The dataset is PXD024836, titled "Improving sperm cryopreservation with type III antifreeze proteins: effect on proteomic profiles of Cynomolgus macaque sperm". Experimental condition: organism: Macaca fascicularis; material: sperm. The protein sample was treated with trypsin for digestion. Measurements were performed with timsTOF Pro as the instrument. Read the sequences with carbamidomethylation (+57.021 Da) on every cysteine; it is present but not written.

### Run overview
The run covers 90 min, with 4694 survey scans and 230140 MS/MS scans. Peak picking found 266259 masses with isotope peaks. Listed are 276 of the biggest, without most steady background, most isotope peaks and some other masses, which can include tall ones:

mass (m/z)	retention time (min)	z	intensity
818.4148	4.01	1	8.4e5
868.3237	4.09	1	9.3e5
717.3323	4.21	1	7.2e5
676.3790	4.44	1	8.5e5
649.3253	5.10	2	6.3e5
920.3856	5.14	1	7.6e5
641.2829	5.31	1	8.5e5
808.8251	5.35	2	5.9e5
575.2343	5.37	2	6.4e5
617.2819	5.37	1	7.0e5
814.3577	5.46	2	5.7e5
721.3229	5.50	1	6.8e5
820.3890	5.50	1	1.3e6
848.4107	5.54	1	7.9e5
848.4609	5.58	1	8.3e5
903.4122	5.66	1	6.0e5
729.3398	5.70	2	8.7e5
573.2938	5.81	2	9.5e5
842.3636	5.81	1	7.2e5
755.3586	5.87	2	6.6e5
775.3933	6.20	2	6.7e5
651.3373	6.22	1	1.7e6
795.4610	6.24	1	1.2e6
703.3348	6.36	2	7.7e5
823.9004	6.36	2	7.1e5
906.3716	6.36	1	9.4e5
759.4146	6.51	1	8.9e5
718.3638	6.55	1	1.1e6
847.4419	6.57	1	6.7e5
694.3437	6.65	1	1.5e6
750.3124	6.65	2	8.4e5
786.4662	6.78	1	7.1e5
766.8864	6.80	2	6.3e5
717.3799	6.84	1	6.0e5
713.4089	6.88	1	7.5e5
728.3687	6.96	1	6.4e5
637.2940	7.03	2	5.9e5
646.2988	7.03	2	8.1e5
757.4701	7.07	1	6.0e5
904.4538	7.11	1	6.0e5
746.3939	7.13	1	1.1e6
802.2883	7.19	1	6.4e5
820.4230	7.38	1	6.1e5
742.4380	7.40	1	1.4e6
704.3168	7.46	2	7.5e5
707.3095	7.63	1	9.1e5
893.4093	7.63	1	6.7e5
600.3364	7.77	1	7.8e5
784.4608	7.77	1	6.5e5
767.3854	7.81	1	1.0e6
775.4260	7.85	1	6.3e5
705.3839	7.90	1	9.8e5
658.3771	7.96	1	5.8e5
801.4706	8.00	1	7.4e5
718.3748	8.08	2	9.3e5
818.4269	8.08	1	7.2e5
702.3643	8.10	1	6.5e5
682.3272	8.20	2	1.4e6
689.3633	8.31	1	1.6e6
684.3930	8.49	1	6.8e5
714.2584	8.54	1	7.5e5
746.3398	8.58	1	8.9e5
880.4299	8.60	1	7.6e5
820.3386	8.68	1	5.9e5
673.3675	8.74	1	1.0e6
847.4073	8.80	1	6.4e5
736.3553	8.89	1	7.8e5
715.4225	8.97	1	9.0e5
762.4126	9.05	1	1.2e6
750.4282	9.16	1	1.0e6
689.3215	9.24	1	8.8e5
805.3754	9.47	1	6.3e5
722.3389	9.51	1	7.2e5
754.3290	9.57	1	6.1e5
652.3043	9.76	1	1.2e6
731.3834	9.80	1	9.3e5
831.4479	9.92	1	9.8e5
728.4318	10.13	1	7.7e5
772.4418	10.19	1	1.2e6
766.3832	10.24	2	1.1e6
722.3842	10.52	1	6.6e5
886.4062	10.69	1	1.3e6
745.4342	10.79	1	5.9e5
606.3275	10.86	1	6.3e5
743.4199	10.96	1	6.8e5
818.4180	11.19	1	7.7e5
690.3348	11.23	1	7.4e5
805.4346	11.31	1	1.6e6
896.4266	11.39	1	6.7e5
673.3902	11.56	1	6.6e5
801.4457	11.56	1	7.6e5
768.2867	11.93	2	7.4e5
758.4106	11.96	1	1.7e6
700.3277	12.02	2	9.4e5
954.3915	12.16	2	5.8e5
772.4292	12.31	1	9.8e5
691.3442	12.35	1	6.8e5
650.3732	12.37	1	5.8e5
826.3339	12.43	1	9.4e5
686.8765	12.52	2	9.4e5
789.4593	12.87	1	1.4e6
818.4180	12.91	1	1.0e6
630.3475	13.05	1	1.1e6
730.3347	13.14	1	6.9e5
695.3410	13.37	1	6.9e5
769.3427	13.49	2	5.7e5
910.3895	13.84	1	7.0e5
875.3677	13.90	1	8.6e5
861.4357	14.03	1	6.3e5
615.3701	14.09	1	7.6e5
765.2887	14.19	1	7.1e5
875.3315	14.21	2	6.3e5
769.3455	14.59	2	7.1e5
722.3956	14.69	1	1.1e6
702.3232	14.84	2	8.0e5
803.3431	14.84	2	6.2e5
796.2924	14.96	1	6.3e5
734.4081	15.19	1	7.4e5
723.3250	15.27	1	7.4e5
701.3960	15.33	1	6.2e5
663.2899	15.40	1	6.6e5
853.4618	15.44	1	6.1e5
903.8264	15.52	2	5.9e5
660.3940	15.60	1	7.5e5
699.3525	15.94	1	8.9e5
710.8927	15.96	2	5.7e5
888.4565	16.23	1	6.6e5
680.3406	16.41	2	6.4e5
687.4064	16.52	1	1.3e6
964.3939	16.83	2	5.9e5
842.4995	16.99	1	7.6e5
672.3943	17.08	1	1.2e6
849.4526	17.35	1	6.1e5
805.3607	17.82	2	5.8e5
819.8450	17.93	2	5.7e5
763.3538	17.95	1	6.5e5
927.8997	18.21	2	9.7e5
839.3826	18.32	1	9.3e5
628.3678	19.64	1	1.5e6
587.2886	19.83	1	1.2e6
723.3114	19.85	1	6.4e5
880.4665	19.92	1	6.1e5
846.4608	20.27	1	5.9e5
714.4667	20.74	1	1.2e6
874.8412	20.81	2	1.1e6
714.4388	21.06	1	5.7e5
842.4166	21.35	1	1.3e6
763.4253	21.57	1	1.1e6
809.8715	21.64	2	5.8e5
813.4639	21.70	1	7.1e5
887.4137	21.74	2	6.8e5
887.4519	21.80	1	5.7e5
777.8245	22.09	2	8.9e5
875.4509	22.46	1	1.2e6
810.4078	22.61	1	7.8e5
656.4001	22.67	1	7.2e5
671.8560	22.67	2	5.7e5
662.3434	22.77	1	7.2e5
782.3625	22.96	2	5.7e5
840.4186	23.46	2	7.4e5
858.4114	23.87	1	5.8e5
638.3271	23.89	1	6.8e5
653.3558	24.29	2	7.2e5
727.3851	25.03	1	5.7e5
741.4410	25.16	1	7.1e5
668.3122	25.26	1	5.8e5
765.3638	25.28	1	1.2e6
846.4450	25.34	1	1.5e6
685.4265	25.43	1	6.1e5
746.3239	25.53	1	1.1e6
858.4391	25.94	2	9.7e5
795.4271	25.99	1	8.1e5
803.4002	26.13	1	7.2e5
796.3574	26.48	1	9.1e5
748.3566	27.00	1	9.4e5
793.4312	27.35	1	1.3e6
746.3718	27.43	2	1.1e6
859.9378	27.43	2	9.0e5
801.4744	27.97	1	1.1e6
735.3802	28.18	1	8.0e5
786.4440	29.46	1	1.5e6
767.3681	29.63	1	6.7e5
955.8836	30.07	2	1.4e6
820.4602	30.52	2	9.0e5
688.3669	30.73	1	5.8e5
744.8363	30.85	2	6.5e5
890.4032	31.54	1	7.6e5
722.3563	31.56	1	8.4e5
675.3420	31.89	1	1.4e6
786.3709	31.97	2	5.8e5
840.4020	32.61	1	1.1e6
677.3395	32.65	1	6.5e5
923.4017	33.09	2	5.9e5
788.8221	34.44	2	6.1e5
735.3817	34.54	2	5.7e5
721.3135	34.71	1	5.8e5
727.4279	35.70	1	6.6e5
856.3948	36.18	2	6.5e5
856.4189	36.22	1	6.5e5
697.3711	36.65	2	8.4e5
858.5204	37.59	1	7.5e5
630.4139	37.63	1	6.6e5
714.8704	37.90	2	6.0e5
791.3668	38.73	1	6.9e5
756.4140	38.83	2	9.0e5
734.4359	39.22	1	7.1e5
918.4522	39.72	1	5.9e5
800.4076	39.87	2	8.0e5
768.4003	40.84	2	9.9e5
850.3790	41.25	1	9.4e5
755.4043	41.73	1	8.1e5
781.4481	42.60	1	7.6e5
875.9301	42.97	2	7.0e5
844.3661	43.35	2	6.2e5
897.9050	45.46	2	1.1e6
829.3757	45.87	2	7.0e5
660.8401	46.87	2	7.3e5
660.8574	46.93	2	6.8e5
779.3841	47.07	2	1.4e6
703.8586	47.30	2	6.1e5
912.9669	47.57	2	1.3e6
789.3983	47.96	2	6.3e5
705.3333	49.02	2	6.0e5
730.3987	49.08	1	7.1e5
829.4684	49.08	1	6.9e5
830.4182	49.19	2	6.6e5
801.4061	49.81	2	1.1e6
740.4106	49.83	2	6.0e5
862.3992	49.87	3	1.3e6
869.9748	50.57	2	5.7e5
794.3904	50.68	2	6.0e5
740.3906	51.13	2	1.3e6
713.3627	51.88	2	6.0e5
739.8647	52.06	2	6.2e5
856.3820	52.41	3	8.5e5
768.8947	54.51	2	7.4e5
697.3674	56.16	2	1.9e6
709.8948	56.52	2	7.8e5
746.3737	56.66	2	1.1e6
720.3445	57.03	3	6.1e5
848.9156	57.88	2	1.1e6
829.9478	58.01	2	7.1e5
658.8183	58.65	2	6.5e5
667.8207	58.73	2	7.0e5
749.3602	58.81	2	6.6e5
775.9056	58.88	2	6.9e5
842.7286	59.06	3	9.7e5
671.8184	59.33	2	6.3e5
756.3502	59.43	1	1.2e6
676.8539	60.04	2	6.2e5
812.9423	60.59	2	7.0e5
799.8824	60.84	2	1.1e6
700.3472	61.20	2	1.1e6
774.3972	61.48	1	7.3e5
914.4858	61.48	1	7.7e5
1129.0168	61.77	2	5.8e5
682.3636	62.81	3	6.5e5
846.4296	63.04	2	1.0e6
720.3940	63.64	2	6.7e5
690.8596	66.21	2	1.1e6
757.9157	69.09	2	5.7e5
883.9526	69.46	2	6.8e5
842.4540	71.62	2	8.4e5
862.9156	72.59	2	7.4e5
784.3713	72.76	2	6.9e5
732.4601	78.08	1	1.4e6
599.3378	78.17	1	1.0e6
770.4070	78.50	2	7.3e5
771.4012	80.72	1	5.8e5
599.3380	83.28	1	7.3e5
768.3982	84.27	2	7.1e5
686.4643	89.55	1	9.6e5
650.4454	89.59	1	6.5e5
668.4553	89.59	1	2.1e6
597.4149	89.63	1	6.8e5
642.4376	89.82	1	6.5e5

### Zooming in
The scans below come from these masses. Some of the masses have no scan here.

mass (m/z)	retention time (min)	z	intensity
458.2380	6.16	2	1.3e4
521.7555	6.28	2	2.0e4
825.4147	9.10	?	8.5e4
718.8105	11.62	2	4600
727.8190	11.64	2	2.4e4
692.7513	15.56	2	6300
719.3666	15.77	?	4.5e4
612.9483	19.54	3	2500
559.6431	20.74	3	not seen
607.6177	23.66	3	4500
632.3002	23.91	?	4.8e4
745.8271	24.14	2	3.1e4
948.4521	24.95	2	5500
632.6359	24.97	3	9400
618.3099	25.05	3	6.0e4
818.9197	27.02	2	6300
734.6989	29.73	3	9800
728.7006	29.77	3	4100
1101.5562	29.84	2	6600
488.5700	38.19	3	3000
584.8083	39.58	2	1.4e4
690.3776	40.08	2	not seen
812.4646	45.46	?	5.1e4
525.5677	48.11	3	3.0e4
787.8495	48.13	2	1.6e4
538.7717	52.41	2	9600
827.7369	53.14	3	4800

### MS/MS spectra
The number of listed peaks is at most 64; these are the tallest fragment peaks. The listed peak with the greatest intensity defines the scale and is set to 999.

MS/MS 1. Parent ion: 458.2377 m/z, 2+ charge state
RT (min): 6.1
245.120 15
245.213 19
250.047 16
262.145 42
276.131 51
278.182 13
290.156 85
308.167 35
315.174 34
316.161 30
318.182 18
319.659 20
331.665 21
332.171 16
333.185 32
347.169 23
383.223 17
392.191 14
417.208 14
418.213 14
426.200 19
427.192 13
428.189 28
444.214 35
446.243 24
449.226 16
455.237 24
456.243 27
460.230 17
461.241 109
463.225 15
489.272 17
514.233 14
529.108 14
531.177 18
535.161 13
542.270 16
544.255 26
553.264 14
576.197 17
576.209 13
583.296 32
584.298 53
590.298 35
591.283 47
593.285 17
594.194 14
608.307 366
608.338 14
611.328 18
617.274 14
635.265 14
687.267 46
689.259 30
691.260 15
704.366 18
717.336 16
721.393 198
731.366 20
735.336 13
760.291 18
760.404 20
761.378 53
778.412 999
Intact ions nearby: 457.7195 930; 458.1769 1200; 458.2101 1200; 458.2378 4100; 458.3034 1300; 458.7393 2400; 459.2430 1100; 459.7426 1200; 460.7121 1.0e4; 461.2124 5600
Peak assignments: y2 = 262.145, y3 = 333.185, y4 = 461.241, y5 = 608.307, y6 = 721.393, y7 = 778.412, b3 = 308.167, b4 = 455.237, b5 = 583.296, y2-NH3 = 245.120, y3-H2O = 315.174, y3-NH3 = 316.161, y4-NH3 = 444.214, y5-H2O = 590.298, y5-NH3 = 591.283, y6-NH3 = 704.366, y7-H2O = 760.404, y7-NH3 = 761.378, b3-H2O = 290.156, p-H2O²⁺ = 449.226, internal FQ = 276.131, internal FQA = 347.169
Proposed peptide: HGIFQASR (99%)

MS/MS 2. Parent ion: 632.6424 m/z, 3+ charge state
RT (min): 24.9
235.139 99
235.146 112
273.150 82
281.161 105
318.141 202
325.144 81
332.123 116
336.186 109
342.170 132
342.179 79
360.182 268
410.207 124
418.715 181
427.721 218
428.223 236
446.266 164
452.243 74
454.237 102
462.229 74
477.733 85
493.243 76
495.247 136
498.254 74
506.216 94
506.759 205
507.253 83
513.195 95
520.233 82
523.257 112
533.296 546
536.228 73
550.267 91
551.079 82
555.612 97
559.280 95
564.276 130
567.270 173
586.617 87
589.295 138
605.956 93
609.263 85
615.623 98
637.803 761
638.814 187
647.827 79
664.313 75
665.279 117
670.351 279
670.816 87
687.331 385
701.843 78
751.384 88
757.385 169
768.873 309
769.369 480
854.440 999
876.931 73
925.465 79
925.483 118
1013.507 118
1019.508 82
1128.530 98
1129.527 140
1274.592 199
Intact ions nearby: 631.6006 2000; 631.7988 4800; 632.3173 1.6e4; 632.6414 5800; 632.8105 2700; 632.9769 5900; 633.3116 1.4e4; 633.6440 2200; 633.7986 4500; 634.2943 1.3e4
Peak assignments: y4 = 446.266, y5 = 533.296, y6 = 670.351, y7 = 757.385, y8 = 854.440, y8²⁺ = 427.721, y9 = 925.483, y10²⁺ = 506.759, y11²⁺ = 564.276, y12 = 1274.592, y12²⁺ = 637.803, y13²⁺ = 687.331, y14²⁺ = 768.873, b3 = 360.182, b6 = 769.369, y8-H2O²⁺ = 418.715, y9-H2O²⁺ = 454.237, b3-H2O = 342.179, b4-NH3 = 506.216, b6-H2O = 751.384, internal TK(+43.01) = 273.150, y8²⁺ 13C = 428.223
Proposed peptide: STK(+43.01)YVFDSAPSHSISAR (85%) / (+43.01)-STKYVFDSAPSHSISAR (5%)
These differ only in where the modification sits.

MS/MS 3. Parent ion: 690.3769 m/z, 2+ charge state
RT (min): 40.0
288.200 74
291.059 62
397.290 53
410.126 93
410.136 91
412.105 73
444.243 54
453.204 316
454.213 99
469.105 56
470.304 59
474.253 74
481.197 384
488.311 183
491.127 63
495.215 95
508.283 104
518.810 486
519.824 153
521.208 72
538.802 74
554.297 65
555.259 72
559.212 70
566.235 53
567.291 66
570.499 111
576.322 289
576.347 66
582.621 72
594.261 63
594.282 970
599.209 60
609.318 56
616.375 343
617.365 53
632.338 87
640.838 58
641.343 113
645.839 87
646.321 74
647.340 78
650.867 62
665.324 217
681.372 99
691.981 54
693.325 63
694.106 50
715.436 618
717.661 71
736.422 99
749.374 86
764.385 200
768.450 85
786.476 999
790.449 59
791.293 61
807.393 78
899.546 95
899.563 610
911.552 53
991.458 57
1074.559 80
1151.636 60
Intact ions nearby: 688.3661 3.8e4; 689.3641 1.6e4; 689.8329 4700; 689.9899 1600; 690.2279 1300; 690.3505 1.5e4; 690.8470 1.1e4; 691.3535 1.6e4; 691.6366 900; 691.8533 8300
Peak assignments: y2 = 288.200, y4 = 488.311, y5 = 616.375, y6 = 715.436, y7 = 786.476, y8 = 899.563, y9²⁺ = 518.810, y10 = 1151.636, y10²⁺ = 576.322, y11²⁺ = 640.838, b4 = 481.197, b5 = 594.282, b6 = 665.324, b7 = 764.385, y4-H2O = 470.304, y7-H2O = 768.450, y11-NH3²⁺ = 632.338, b10-H2O = 1074.559, a4 = 453.204, p-H2O²⁺ = 681.372, internal EDHL = 495.215
Proposed peptide: VEDHLAVQSLIR (99%)

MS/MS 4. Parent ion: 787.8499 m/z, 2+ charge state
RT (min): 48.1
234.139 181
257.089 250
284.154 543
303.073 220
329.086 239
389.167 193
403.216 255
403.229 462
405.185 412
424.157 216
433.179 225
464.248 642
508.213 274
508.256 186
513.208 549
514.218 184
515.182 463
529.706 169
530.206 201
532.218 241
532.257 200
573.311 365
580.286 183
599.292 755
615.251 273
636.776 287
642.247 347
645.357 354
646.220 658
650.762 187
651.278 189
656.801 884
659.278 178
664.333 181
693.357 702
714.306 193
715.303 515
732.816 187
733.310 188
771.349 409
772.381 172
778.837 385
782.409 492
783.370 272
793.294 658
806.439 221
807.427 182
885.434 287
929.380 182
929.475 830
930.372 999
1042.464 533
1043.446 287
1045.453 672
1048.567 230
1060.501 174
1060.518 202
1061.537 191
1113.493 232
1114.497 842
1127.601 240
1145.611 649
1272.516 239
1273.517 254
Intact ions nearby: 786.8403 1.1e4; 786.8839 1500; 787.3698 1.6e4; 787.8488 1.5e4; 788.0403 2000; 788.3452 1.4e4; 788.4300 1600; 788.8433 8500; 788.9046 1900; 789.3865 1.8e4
Peak assignments: y4 = 403.229, y6 = 645.357, y7 = 782.409, y8 = 929.475, y9 = 1060.518, y10²⁺ = 599.292, y11²⁺ = 656.801, y12²⁺ = 714.306, b4 = 515.182, b5 = 646.220, b6 = 793.294, b7 = 930.372, b8 = 1043.446, b10²⁺ = 615.251, b11²⁺ = 650.762, b8-H2O²⁺ = 513.208, p-H2O²⁺ = 778.837
Proposed peptide: FDDHMFHIEGAQK (99%)

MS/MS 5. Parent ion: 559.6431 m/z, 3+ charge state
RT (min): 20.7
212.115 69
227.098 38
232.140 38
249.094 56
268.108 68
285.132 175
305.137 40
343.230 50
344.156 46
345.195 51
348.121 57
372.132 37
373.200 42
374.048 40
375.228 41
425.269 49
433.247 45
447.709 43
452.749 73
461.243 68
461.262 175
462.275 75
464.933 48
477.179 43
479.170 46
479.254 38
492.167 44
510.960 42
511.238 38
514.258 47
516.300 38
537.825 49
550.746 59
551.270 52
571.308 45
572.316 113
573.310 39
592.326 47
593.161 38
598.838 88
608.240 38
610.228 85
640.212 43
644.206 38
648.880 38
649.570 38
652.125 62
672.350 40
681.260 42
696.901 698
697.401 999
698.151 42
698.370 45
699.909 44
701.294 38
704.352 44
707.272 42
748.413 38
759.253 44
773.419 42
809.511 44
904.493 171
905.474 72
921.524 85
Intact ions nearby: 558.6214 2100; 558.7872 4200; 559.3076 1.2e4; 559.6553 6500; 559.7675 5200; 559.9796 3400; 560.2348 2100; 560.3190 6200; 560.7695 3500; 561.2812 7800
Peak assignments: y2 = 232.140, y5 = 571.308, y8 = 921.524, y8²⁺ = 461.262, y10²⁺ = 598.838, y12²⁺ = 696.901, y12³⁺ = 464.933, b2 = 285.132, y3-NH3 = 344.156, y8-NH3 = 904.493, y8-NH3²⁺ = 452.749, y9-H2O²⁺ = 516.300, y12²⁺ 13C = 697.401
Proposed peptide: FHPVFKPPRPLEGR (90%)

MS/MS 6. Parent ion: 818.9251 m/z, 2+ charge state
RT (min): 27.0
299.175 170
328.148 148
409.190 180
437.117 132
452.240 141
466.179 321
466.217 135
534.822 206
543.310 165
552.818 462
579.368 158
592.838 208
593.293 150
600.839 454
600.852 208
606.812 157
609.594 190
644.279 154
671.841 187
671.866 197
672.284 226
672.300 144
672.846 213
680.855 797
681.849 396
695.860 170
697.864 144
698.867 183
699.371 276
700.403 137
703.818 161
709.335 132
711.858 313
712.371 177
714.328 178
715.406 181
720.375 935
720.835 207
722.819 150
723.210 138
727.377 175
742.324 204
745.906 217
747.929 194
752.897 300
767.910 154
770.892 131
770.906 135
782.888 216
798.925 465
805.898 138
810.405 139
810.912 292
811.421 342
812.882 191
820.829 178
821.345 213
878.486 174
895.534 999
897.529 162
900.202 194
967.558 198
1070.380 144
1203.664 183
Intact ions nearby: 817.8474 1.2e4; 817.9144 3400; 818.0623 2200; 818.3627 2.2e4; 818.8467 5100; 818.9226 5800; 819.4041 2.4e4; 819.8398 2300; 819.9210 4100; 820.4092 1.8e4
Peak assignments: y5 = 543.310, y8 = 895.534, y11²⁺ = 600.852, y12²⁺ = 680.855, b6 = 742.324, b13²⁺ = 752.897, y8-NH3 = 878.486, y12-H2O²⁺ = 671.866, a3 = 409.190, a6 = 714.328, p-NH3²⁺ = 810.405, internal CPHA = 466.179
Proposed peptide: YICPHAPVRPVTLN (55%)

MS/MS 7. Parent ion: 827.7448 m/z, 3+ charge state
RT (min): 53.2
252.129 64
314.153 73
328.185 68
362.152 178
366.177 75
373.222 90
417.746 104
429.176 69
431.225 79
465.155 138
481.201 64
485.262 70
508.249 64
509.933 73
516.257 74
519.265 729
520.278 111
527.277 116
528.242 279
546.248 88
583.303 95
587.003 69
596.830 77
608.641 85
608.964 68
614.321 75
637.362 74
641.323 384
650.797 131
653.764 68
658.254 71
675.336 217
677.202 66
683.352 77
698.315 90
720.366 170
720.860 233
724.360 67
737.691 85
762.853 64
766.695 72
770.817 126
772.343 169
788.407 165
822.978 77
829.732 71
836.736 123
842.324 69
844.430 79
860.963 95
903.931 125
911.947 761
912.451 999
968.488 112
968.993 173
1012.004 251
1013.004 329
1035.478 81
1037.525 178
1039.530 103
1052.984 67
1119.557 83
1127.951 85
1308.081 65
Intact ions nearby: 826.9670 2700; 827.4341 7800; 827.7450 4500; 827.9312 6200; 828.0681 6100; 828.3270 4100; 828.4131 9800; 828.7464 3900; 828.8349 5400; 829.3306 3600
Peak assignments: y6 = 720.366, y9²⁺ = 527.277, y17²⁺ = 911.947, y18²⁺ = 968.488, y19²⁺ = 1012.004, b5 = 546.248, b5-H2O = 528.242, b6-H2O = 641.323, internal IDV = 328.185, y17²⁺ 13C = 912.451, y18²⁺ 13C = 968.993
Proposed peptide: MIDVSLPNTAPTTSPHVPEFTAR (60%)

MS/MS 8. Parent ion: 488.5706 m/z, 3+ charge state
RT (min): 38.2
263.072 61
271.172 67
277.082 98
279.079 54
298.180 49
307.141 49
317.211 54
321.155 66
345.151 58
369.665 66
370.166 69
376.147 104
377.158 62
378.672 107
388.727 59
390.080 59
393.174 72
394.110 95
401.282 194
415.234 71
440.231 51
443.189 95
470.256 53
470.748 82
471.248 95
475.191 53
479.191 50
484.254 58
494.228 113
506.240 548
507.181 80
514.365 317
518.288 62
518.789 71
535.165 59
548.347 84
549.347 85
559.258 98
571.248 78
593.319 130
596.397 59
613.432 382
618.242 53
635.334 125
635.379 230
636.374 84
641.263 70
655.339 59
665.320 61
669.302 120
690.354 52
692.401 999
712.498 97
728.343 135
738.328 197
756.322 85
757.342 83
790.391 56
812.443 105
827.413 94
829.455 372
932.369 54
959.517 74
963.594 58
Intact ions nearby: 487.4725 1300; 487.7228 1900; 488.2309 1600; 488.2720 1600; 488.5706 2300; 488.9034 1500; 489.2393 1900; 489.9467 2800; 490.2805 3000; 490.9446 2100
Peak assignments: y4 = 548.347, y5 = 635.379, y6 = 692.401, y7 = 829.455, y7²⁺ = 415.234, y10²⁺ = 593.319, b2 = 279.079, b3 = 394.110, b4 = 507.181, y2-NH3 = 271.172, y7-NH3 = 812.443, y8-H2O²⁺ = 470.256, y8-NH3²⁺ = 470.748, b4-CH4SO = 443.189, b5-CH4SO = 571.248, a4 = 479.191, internal DLQH = 494.228, y8-NH3²⁺ 13C = 471.248
Proposed peptide: M(+15.99)MDLQHGSLFLR (50%) / MM(+15.99)DLQHGSLFLR (45%)
These differ only in where the modification sits.

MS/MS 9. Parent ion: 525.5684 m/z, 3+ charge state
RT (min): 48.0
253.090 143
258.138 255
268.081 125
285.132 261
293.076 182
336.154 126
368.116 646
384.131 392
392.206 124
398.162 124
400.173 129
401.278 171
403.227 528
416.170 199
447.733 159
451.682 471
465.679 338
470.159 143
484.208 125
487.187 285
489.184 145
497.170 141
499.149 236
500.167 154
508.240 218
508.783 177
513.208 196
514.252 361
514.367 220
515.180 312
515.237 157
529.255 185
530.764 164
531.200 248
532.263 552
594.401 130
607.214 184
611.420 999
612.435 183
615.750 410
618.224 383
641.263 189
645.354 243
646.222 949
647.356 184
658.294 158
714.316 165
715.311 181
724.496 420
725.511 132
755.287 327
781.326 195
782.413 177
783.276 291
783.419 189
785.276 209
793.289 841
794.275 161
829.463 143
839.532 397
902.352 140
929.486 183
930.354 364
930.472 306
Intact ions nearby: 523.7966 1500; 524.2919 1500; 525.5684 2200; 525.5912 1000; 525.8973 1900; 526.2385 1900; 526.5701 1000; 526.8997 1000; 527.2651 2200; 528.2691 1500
Same neutral mass as scan 4, at another charge and at about the same time. Recurring here: scan 4's b5, b6, b7, y4, y6, y7, y8 and y12²⁺.
Peak assignments: y4 = 403.227, y5 = 532.263, y6 = 645.354, y7 = 782.413, y8 = 929.486, y9²⁺ = 530.764, y12²⁺ = 714.316, b4 = 515.180, b5 = 646.222, b6 = 793.289, b7 = 930.354, b7²⁺ = 465.679, y2-NH3 = 258.138, y5-H2O = 514.252, y5-NH3 = 515.237, b4-H2O = 497.170, b8-H2O²⁺ = 513.208, a4 = 487.187, a7 = 902.352, internal DDH = 368.116, internal DHM = 384.131, internal HMF = 416.170, internal MFHI = 529.255, internal DHMF = 531.200
Proposed peptide: FDDHMFHIEGAQK (99%)

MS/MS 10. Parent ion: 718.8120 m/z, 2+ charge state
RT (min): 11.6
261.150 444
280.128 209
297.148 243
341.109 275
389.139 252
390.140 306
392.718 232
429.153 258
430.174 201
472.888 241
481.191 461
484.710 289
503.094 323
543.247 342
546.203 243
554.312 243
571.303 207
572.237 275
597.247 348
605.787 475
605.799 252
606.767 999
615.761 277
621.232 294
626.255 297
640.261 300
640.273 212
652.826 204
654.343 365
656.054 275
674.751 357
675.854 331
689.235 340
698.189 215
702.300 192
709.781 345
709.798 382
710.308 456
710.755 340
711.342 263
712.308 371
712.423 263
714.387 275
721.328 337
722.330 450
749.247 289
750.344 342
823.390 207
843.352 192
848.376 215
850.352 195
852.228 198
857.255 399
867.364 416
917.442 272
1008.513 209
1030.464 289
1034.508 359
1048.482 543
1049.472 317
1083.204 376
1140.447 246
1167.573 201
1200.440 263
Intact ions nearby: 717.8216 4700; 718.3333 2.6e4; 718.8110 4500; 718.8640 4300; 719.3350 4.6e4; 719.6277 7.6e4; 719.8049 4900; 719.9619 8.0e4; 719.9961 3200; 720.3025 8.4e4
Peak assignments: y7 = 722.330, y9 = 848.376, y11 = 1048.482, y11-H2O = 1030.464, b6-H2O = 640.273, p-NH3²⁺ = 710.308
Proposed peptide: CDLSLS(-18.01)GGESSSQK (35%)

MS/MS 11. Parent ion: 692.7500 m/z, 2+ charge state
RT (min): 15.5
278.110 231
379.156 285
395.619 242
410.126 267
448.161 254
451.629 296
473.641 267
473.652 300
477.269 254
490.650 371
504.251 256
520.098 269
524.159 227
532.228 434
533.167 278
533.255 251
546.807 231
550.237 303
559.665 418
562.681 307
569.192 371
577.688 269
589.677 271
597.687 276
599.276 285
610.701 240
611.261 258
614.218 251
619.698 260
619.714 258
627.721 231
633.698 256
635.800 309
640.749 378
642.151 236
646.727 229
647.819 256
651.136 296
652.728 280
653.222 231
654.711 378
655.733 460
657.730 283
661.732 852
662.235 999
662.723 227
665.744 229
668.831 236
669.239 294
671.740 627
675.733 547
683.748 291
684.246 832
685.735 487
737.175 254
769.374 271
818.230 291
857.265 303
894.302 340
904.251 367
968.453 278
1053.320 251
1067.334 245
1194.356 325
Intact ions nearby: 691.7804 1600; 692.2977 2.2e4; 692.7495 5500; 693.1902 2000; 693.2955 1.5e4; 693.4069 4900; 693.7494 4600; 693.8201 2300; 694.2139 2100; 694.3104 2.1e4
Peak assignments: no assignments
Proposed peptide: unidentified

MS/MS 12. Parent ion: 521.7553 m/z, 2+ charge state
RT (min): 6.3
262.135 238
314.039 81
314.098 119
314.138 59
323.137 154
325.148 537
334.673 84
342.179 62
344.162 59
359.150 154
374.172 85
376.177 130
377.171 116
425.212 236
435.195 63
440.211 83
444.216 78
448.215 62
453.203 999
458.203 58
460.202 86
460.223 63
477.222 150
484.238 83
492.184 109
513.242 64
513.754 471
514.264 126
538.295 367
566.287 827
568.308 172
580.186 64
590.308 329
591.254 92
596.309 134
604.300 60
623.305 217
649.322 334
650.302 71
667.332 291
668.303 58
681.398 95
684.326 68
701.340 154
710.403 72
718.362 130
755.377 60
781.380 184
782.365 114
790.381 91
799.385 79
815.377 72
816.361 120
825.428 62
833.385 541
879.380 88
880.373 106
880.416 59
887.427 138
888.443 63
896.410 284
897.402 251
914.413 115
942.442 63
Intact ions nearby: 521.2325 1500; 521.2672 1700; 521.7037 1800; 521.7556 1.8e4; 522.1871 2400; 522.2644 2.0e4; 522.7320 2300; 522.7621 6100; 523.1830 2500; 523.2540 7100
Peak assignments: no assignments
Proposed peptide: unidentified

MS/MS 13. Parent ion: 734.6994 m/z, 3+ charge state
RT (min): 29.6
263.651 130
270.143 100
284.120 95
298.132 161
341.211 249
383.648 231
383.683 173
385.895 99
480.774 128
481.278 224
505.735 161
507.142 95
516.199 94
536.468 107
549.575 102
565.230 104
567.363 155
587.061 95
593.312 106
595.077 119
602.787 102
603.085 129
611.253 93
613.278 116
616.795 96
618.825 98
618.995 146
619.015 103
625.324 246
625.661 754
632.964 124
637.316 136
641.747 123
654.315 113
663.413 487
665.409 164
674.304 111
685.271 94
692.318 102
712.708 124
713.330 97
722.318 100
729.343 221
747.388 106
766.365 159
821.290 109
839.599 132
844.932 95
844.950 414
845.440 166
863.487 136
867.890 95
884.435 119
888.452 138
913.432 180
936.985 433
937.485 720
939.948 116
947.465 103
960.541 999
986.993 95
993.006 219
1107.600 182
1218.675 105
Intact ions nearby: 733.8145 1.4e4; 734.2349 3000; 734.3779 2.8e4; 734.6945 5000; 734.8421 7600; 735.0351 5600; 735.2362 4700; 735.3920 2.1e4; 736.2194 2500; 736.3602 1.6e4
Peak assignments: y3 = 341.211, y6 = 663.413, y8 = 863.487, y9 = 960.541, y9²⁺ = 480.774, y10 = 1107.600, y11²⁺ = 618.825, y15²⁺ = 844.950, y16²⁺ = 888.452, y17²⁺ = 936.985, b6 = 611.253, y18-NH3²⁺ = 993.006, b7-H2O = 692.318, internal PVQQEF = 729.343, y17²⁺ 13C = 937.485
Proposed peptide: EAEPSPVQQEFPAEPPKPPK (90%)

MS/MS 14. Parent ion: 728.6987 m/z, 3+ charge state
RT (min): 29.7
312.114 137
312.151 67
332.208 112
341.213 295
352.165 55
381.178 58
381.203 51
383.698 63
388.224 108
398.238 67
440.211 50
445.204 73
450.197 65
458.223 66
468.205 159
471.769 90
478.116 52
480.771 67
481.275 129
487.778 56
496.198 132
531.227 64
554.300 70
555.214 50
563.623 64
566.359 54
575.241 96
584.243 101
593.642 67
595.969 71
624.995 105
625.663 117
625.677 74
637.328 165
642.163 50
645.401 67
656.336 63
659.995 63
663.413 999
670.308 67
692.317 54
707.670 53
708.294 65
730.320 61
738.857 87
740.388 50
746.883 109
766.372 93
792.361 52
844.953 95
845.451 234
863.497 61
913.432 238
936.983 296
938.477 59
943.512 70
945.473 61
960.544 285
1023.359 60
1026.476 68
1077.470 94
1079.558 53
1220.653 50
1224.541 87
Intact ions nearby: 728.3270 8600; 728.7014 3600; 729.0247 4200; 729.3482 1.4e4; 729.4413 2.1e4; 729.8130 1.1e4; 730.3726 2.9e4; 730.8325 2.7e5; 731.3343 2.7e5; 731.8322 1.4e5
Peak assignments: y3 = 341.213, y5 = 566.359, y6 = 663.413, y6²⁺ = 332.208, y8 = 863.497, y9 = 960.544, y9²⁺ = 480.771, y10²⁺ = 554.300, y13²⁺ = 746.883, y15²⁺ = 844.953, y17²⁺ = 936.983, y17³⁺ = 624.995, b3 = 312.114, b5 = 496.198, b7 = 692.317, b10 = 1077.470, b11 = 1224.541, y7-NH3²⁺ = 388.224, y9-NH3 = 943.512, y9-H2O²⁺ = 471.769, b6-H2O = 575.241, b17-H2O²⁺ = 913.432, a5 = 468.205, internal EFPA = 445.204
Proposed peptide: (-18.01)-EAEPSPVQQEFPAEPPKPPK (40%)

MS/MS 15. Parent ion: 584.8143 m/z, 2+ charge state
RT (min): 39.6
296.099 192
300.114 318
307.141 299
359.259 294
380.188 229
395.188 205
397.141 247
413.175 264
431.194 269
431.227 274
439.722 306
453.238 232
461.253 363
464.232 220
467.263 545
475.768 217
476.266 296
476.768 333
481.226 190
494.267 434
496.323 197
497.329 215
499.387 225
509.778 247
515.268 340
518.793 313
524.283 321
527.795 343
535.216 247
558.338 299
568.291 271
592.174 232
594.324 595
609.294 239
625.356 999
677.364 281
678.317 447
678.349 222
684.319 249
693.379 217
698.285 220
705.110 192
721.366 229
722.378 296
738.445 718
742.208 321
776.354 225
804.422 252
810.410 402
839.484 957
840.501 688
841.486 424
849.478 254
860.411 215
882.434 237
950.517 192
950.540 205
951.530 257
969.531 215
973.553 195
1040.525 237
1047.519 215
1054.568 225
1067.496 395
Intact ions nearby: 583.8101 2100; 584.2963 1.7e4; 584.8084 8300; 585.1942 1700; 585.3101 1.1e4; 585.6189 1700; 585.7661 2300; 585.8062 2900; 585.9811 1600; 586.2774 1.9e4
Peak assignments: y3 = 359.259, y4 = 496.323, y5 = 625.356, y6 = 738.445, y7 = 839.484, y9 = 1054.568, y9²⁺ = 527.795, b4 = 431.194, y8-NH3 = 950.540, y8-NH3²⁺ = 475.768, y9-H2O²⁺ = 518.793, b4-H2O = 413.175, internal IEH = 380.188
Proposed peptide: NSQTIEHIVK (99%)

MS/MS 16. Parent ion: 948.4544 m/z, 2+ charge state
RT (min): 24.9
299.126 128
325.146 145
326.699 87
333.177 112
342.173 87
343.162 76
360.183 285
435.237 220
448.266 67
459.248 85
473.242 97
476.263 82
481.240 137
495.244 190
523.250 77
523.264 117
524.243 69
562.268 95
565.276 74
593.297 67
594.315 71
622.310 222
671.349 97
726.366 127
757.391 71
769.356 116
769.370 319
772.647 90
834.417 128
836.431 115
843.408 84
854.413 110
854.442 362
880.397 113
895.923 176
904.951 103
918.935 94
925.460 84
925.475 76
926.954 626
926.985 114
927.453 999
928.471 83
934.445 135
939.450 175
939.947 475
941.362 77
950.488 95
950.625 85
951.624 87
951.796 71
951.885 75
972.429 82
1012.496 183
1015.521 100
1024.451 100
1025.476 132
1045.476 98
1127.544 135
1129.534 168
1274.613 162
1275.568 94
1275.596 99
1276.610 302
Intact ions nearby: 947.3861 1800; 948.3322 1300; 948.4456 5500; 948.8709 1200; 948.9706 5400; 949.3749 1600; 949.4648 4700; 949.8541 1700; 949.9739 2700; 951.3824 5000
Peak assignments: no assignments
Proposed peptide: unassigned

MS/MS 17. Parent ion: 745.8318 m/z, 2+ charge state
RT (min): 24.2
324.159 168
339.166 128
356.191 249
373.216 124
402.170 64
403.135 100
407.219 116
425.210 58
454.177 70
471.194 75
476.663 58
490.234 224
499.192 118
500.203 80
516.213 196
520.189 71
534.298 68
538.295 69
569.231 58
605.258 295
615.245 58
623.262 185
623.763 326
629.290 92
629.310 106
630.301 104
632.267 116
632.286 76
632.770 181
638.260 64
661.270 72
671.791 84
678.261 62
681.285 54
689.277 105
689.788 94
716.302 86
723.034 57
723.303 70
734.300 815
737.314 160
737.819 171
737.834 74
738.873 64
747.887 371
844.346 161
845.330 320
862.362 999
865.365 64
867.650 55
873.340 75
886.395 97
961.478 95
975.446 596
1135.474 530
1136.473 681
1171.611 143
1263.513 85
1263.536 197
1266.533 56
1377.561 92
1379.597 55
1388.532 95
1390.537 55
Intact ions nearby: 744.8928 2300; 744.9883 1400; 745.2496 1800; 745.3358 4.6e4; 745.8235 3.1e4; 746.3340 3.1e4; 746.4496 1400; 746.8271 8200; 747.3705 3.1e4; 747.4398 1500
Peak assignments: y3 = 490.234, y4 = 605.258, y5 = 734.300, y6 = 862.362, y7 = 975.446, y8 = 1135.474, y9 = 1263.536, y9²⁺ = 632.267, y10 = 1377.561, y10²⁺ = 689.277, b3 = 356.191, b4 = 516.213, b5 = 629.310, b7 = 886.395, y5-H2O = 716.302, y6-H2O = 844.346, y6-NH3 = 845.330, y9-H2O²⁺ = 623.262, y9-NH3²⁺ = 623.763, b3-NH3 = 339.166, b4-NH3 = 499.192, p-NH3²⁺ = 737.314, internal NQC = 403.135, p-NH3²⁺ 13C = 737.819, y8 13C = 1136.473
Proposed peptide: INQCLQEDWER (99%)

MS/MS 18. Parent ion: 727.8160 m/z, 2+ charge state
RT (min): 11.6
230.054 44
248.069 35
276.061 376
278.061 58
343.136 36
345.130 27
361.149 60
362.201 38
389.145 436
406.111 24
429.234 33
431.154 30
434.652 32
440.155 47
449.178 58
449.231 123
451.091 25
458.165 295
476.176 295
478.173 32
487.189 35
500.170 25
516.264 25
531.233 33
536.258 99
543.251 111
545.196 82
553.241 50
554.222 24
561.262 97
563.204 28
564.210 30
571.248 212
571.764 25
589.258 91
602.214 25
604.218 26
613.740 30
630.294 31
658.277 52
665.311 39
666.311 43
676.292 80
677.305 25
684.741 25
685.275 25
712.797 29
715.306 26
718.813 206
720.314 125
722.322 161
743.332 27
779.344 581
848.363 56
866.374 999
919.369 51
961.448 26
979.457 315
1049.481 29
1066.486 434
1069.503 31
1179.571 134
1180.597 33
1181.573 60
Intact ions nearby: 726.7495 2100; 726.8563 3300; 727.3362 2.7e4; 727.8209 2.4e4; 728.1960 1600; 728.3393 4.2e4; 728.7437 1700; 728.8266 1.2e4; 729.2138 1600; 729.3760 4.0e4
Peak assignments: y3 = 362.201, y4 = 449.231, y5 = 536.258, y6 = 665.311, y7 = 722.322, y8 = 779.344, y9 = 866.374, y10 = 979.457, y11 = 1066.486, y12 = 1179.571, b2 = 276.061, b3 = 389.145, b4 = 476.176, b5 = 589.258, b6 = 676.292, b9 = 919.369, y9-H2O = 848.363, y10-H2O = 961.448, b4-H2O = 458.165, b5-H2O = 571.248, b6-H2O = 658.277, b7-H2O = 715.306, a2 = 248.069, a3 = 361.149, a5 = 561.262, p-H2O²⁺ = 718.813
Proposed peptide: CDLSLSGGESSSQK (99%)

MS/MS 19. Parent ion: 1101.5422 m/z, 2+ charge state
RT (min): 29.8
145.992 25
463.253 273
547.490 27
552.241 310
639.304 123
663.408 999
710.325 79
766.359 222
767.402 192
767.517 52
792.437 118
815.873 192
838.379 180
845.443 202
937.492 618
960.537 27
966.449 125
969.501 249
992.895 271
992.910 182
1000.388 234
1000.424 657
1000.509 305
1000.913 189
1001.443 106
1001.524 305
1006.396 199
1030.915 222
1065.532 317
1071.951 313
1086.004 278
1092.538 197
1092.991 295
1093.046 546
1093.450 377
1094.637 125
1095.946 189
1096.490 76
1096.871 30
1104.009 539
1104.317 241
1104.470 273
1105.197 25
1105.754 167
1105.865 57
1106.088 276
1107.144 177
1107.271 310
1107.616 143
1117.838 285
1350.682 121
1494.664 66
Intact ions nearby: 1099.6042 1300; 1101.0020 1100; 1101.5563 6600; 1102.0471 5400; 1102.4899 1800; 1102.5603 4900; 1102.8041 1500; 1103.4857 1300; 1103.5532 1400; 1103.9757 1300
Same neutral mass as scan 13, at another charge and at about the same time. The peaks in common include that scan's y6, y9 and y10.
Peak assignments: y6 = 663.408, y7 = 792.437, y9 = 960.537, y10 = 1107.616, b7 = 710.325, b8 = 838.379, b9 = 966.449, p-H2O²⁺ = 1092.538, p-NH3²⁺ = 1093.046
Proposed peptide: EAEPSPVQQEFPAEPPKPPK (90%)

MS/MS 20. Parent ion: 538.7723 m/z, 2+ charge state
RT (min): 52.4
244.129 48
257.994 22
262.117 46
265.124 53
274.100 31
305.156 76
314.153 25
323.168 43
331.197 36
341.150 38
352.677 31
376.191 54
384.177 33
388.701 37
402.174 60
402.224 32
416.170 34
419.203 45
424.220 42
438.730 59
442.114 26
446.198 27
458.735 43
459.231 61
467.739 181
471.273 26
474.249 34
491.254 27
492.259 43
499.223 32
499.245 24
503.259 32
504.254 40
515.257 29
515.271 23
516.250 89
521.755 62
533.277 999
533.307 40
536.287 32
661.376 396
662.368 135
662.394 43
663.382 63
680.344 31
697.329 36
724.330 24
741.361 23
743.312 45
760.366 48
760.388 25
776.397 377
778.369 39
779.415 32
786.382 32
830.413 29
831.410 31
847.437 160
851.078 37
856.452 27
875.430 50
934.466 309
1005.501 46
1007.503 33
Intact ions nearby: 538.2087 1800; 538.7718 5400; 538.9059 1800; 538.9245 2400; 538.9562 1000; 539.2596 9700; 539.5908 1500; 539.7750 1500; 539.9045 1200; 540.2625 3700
Peak assignments: y4 = 533.277, y5 = 661.376, y6 = 776.397, y6²⁺ = 388.701, y7 = 847.437, y7²⁺ = 424.220, y8 = 934.466, y8²⁺ = 467.739, y9 = 1005.501, y9²⁺ = 503.259, b5 = 416.170, y2-NH3 = 305.156, y3-NH3 = 419.203, y4-H2O = 515.271, y4-NH3 = 516.250, y7-NH3 = 830.413, y8-H2O²⁺ = 458.735, y8-NH3²⁺ = 459.231, internal DK = 244.129, internal NF = 262.117, internal SAD = 274.100
Proposed peptide: AASADKPNFR (99%)

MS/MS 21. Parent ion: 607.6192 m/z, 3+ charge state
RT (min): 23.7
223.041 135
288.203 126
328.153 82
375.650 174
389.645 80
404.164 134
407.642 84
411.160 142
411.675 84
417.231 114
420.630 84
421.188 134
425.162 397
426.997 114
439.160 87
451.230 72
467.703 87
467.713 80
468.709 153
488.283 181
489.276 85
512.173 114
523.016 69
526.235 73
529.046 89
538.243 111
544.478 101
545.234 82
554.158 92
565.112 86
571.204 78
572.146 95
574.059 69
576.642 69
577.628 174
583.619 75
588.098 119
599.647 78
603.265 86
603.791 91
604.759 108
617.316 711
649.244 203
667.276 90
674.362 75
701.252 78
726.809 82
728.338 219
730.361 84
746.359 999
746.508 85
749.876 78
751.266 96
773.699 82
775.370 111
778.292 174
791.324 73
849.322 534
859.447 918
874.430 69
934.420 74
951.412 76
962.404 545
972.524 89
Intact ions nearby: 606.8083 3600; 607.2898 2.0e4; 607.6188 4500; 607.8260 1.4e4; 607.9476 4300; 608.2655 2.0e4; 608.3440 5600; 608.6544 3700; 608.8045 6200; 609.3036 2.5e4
Peak assignments: y2 = 288.203, y4 = 488.283, y5 = 617.316, y6 = 746.359, y7 = 859.447, y8 = 972.524, b5 = 649.244, b6 = 778.292, b6²⁺ = 389.645, b7 = 849.322, b7²⁺ = 425.162, b8 = 962.404, b9²⁺ = 538.243, b11²⁺ = 667.276, y6-H2O = 728.338, internal HHE = 404.164
Proposed peptide: DMQHHEAIIEEAEIR (99%)

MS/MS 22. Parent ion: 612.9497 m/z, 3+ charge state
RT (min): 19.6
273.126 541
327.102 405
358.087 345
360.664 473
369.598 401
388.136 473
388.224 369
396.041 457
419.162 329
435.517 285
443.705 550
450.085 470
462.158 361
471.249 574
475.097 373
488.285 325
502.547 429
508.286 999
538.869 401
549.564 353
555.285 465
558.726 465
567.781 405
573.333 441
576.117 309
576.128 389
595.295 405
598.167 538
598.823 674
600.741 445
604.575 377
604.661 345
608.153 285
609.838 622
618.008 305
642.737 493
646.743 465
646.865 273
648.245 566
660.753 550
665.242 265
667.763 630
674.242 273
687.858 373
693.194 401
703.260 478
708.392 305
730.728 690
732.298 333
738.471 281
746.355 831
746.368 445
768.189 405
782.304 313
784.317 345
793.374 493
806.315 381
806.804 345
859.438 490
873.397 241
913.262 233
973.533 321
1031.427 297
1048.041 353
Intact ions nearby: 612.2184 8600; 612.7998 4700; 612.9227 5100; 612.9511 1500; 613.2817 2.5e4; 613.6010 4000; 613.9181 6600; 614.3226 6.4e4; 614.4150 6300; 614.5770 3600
Compared with scan 21, the neutral mass is about 15.99 Da heavier. Shared peaks include that scan's y4, y6 and y7. Shifted by that mass: that scan's b5 to 665.242.
Peak assignments: y4 = 488.285, y6 = 746.368, y7 = 859.438, b5 = 665.242, y4-NH3 = 471.249
Proposed peptide: DM(+15.99)QHHEAIIEEAEIR (90%)

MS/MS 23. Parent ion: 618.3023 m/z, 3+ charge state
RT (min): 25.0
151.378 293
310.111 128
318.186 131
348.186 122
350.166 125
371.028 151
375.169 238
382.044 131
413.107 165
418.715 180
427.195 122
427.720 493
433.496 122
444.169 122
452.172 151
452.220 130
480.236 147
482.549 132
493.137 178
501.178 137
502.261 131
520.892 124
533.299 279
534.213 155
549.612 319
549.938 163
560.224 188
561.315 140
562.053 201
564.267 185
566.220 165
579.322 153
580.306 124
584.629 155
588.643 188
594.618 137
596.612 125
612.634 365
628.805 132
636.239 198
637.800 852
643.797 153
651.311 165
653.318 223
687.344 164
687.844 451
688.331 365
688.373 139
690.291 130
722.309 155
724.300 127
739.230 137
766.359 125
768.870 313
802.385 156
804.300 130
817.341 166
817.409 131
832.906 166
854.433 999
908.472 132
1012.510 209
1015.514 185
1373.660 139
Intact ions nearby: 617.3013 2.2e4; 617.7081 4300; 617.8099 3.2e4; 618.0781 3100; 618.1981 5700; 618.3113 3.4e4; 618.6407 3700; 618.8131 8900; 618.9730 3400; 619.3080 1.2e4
Relative to scan 2, the neutral mass is about 43.02 Da lighter. The peaks in common include that scan's y5, y8, y8²⁺, y11²⁺, y12²⁺, y13²⁺ and y14²⁺.
Peak assignments: y5 = 533.299, y8 = 854.433, y8²⁺ = 427.720, y10 = 1012.510, y11²⁺ = 564.267, y12²⁺ = 637.800, y13 = 1373.660, y13²⁺ = 687.344, y14²⁺ = 768.870, y15²⁺ = 832.906, b4 = 480.236, b5 = 579.322, y6-NH3 = 653.318, y8-H2O²⁺ = 418.715, y12-H2O²⁺ = 628.805, p-NH3³⁺ = 612.634
Proposed peptide: STKYVFDSAPSHSISAR (90%)

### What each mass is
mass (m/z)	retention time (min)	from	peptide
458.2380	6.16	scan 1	HGIFQASR
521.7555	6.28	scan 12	no label
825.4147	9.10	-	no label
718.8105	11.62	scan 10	CDLSLS(-18.01)GGESSSQK (only a guess)
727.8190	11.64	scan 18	CDLSLSGGESSSQK
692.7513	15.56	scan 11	no label
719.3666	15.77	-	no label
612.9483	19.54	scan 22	DM(+15.99)QHHEAIIEEAEIR
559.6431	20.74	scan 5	FHPVFKPPRPLEGR
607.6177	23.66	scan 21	DMQHHEAIIEEAEIR
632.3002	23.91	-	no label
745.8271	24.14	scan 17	INQCLQEDWER
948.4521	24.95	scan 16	no label
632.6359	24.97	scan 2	STK(+43.01)YVFDSAPSHSISAR (site uncertain)
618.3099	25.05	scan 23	STKYVFDSAPSHSISAR
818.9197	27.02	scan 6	YICPHAPVRPVTLN (uncertain)
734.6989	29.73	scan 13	EAEPSPVQQEFPAEPPKPPK
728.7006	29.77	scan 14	(-18.01)-EAEPSPVQQEFPAEPPKPPK (only a guess)
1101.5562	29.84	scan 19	EAEPSPVQQEFPAEPPKPPK
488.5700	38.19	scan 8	M(+15.99)MDLQHGSLFLR (site uncertain)
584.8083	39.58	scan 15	NSQTIEHIVK
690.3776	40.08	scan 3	VEDHLAVQSLIR
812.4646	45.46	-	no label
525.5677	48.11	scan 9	FDDHMFHIEGAQK
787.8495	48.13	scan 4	FDDHMFHIEGAQK
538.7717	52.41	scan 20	AASADKPNFR
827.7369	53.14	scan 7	MIDVSLPNTAPTTSPHVPEFTAR (uncertain)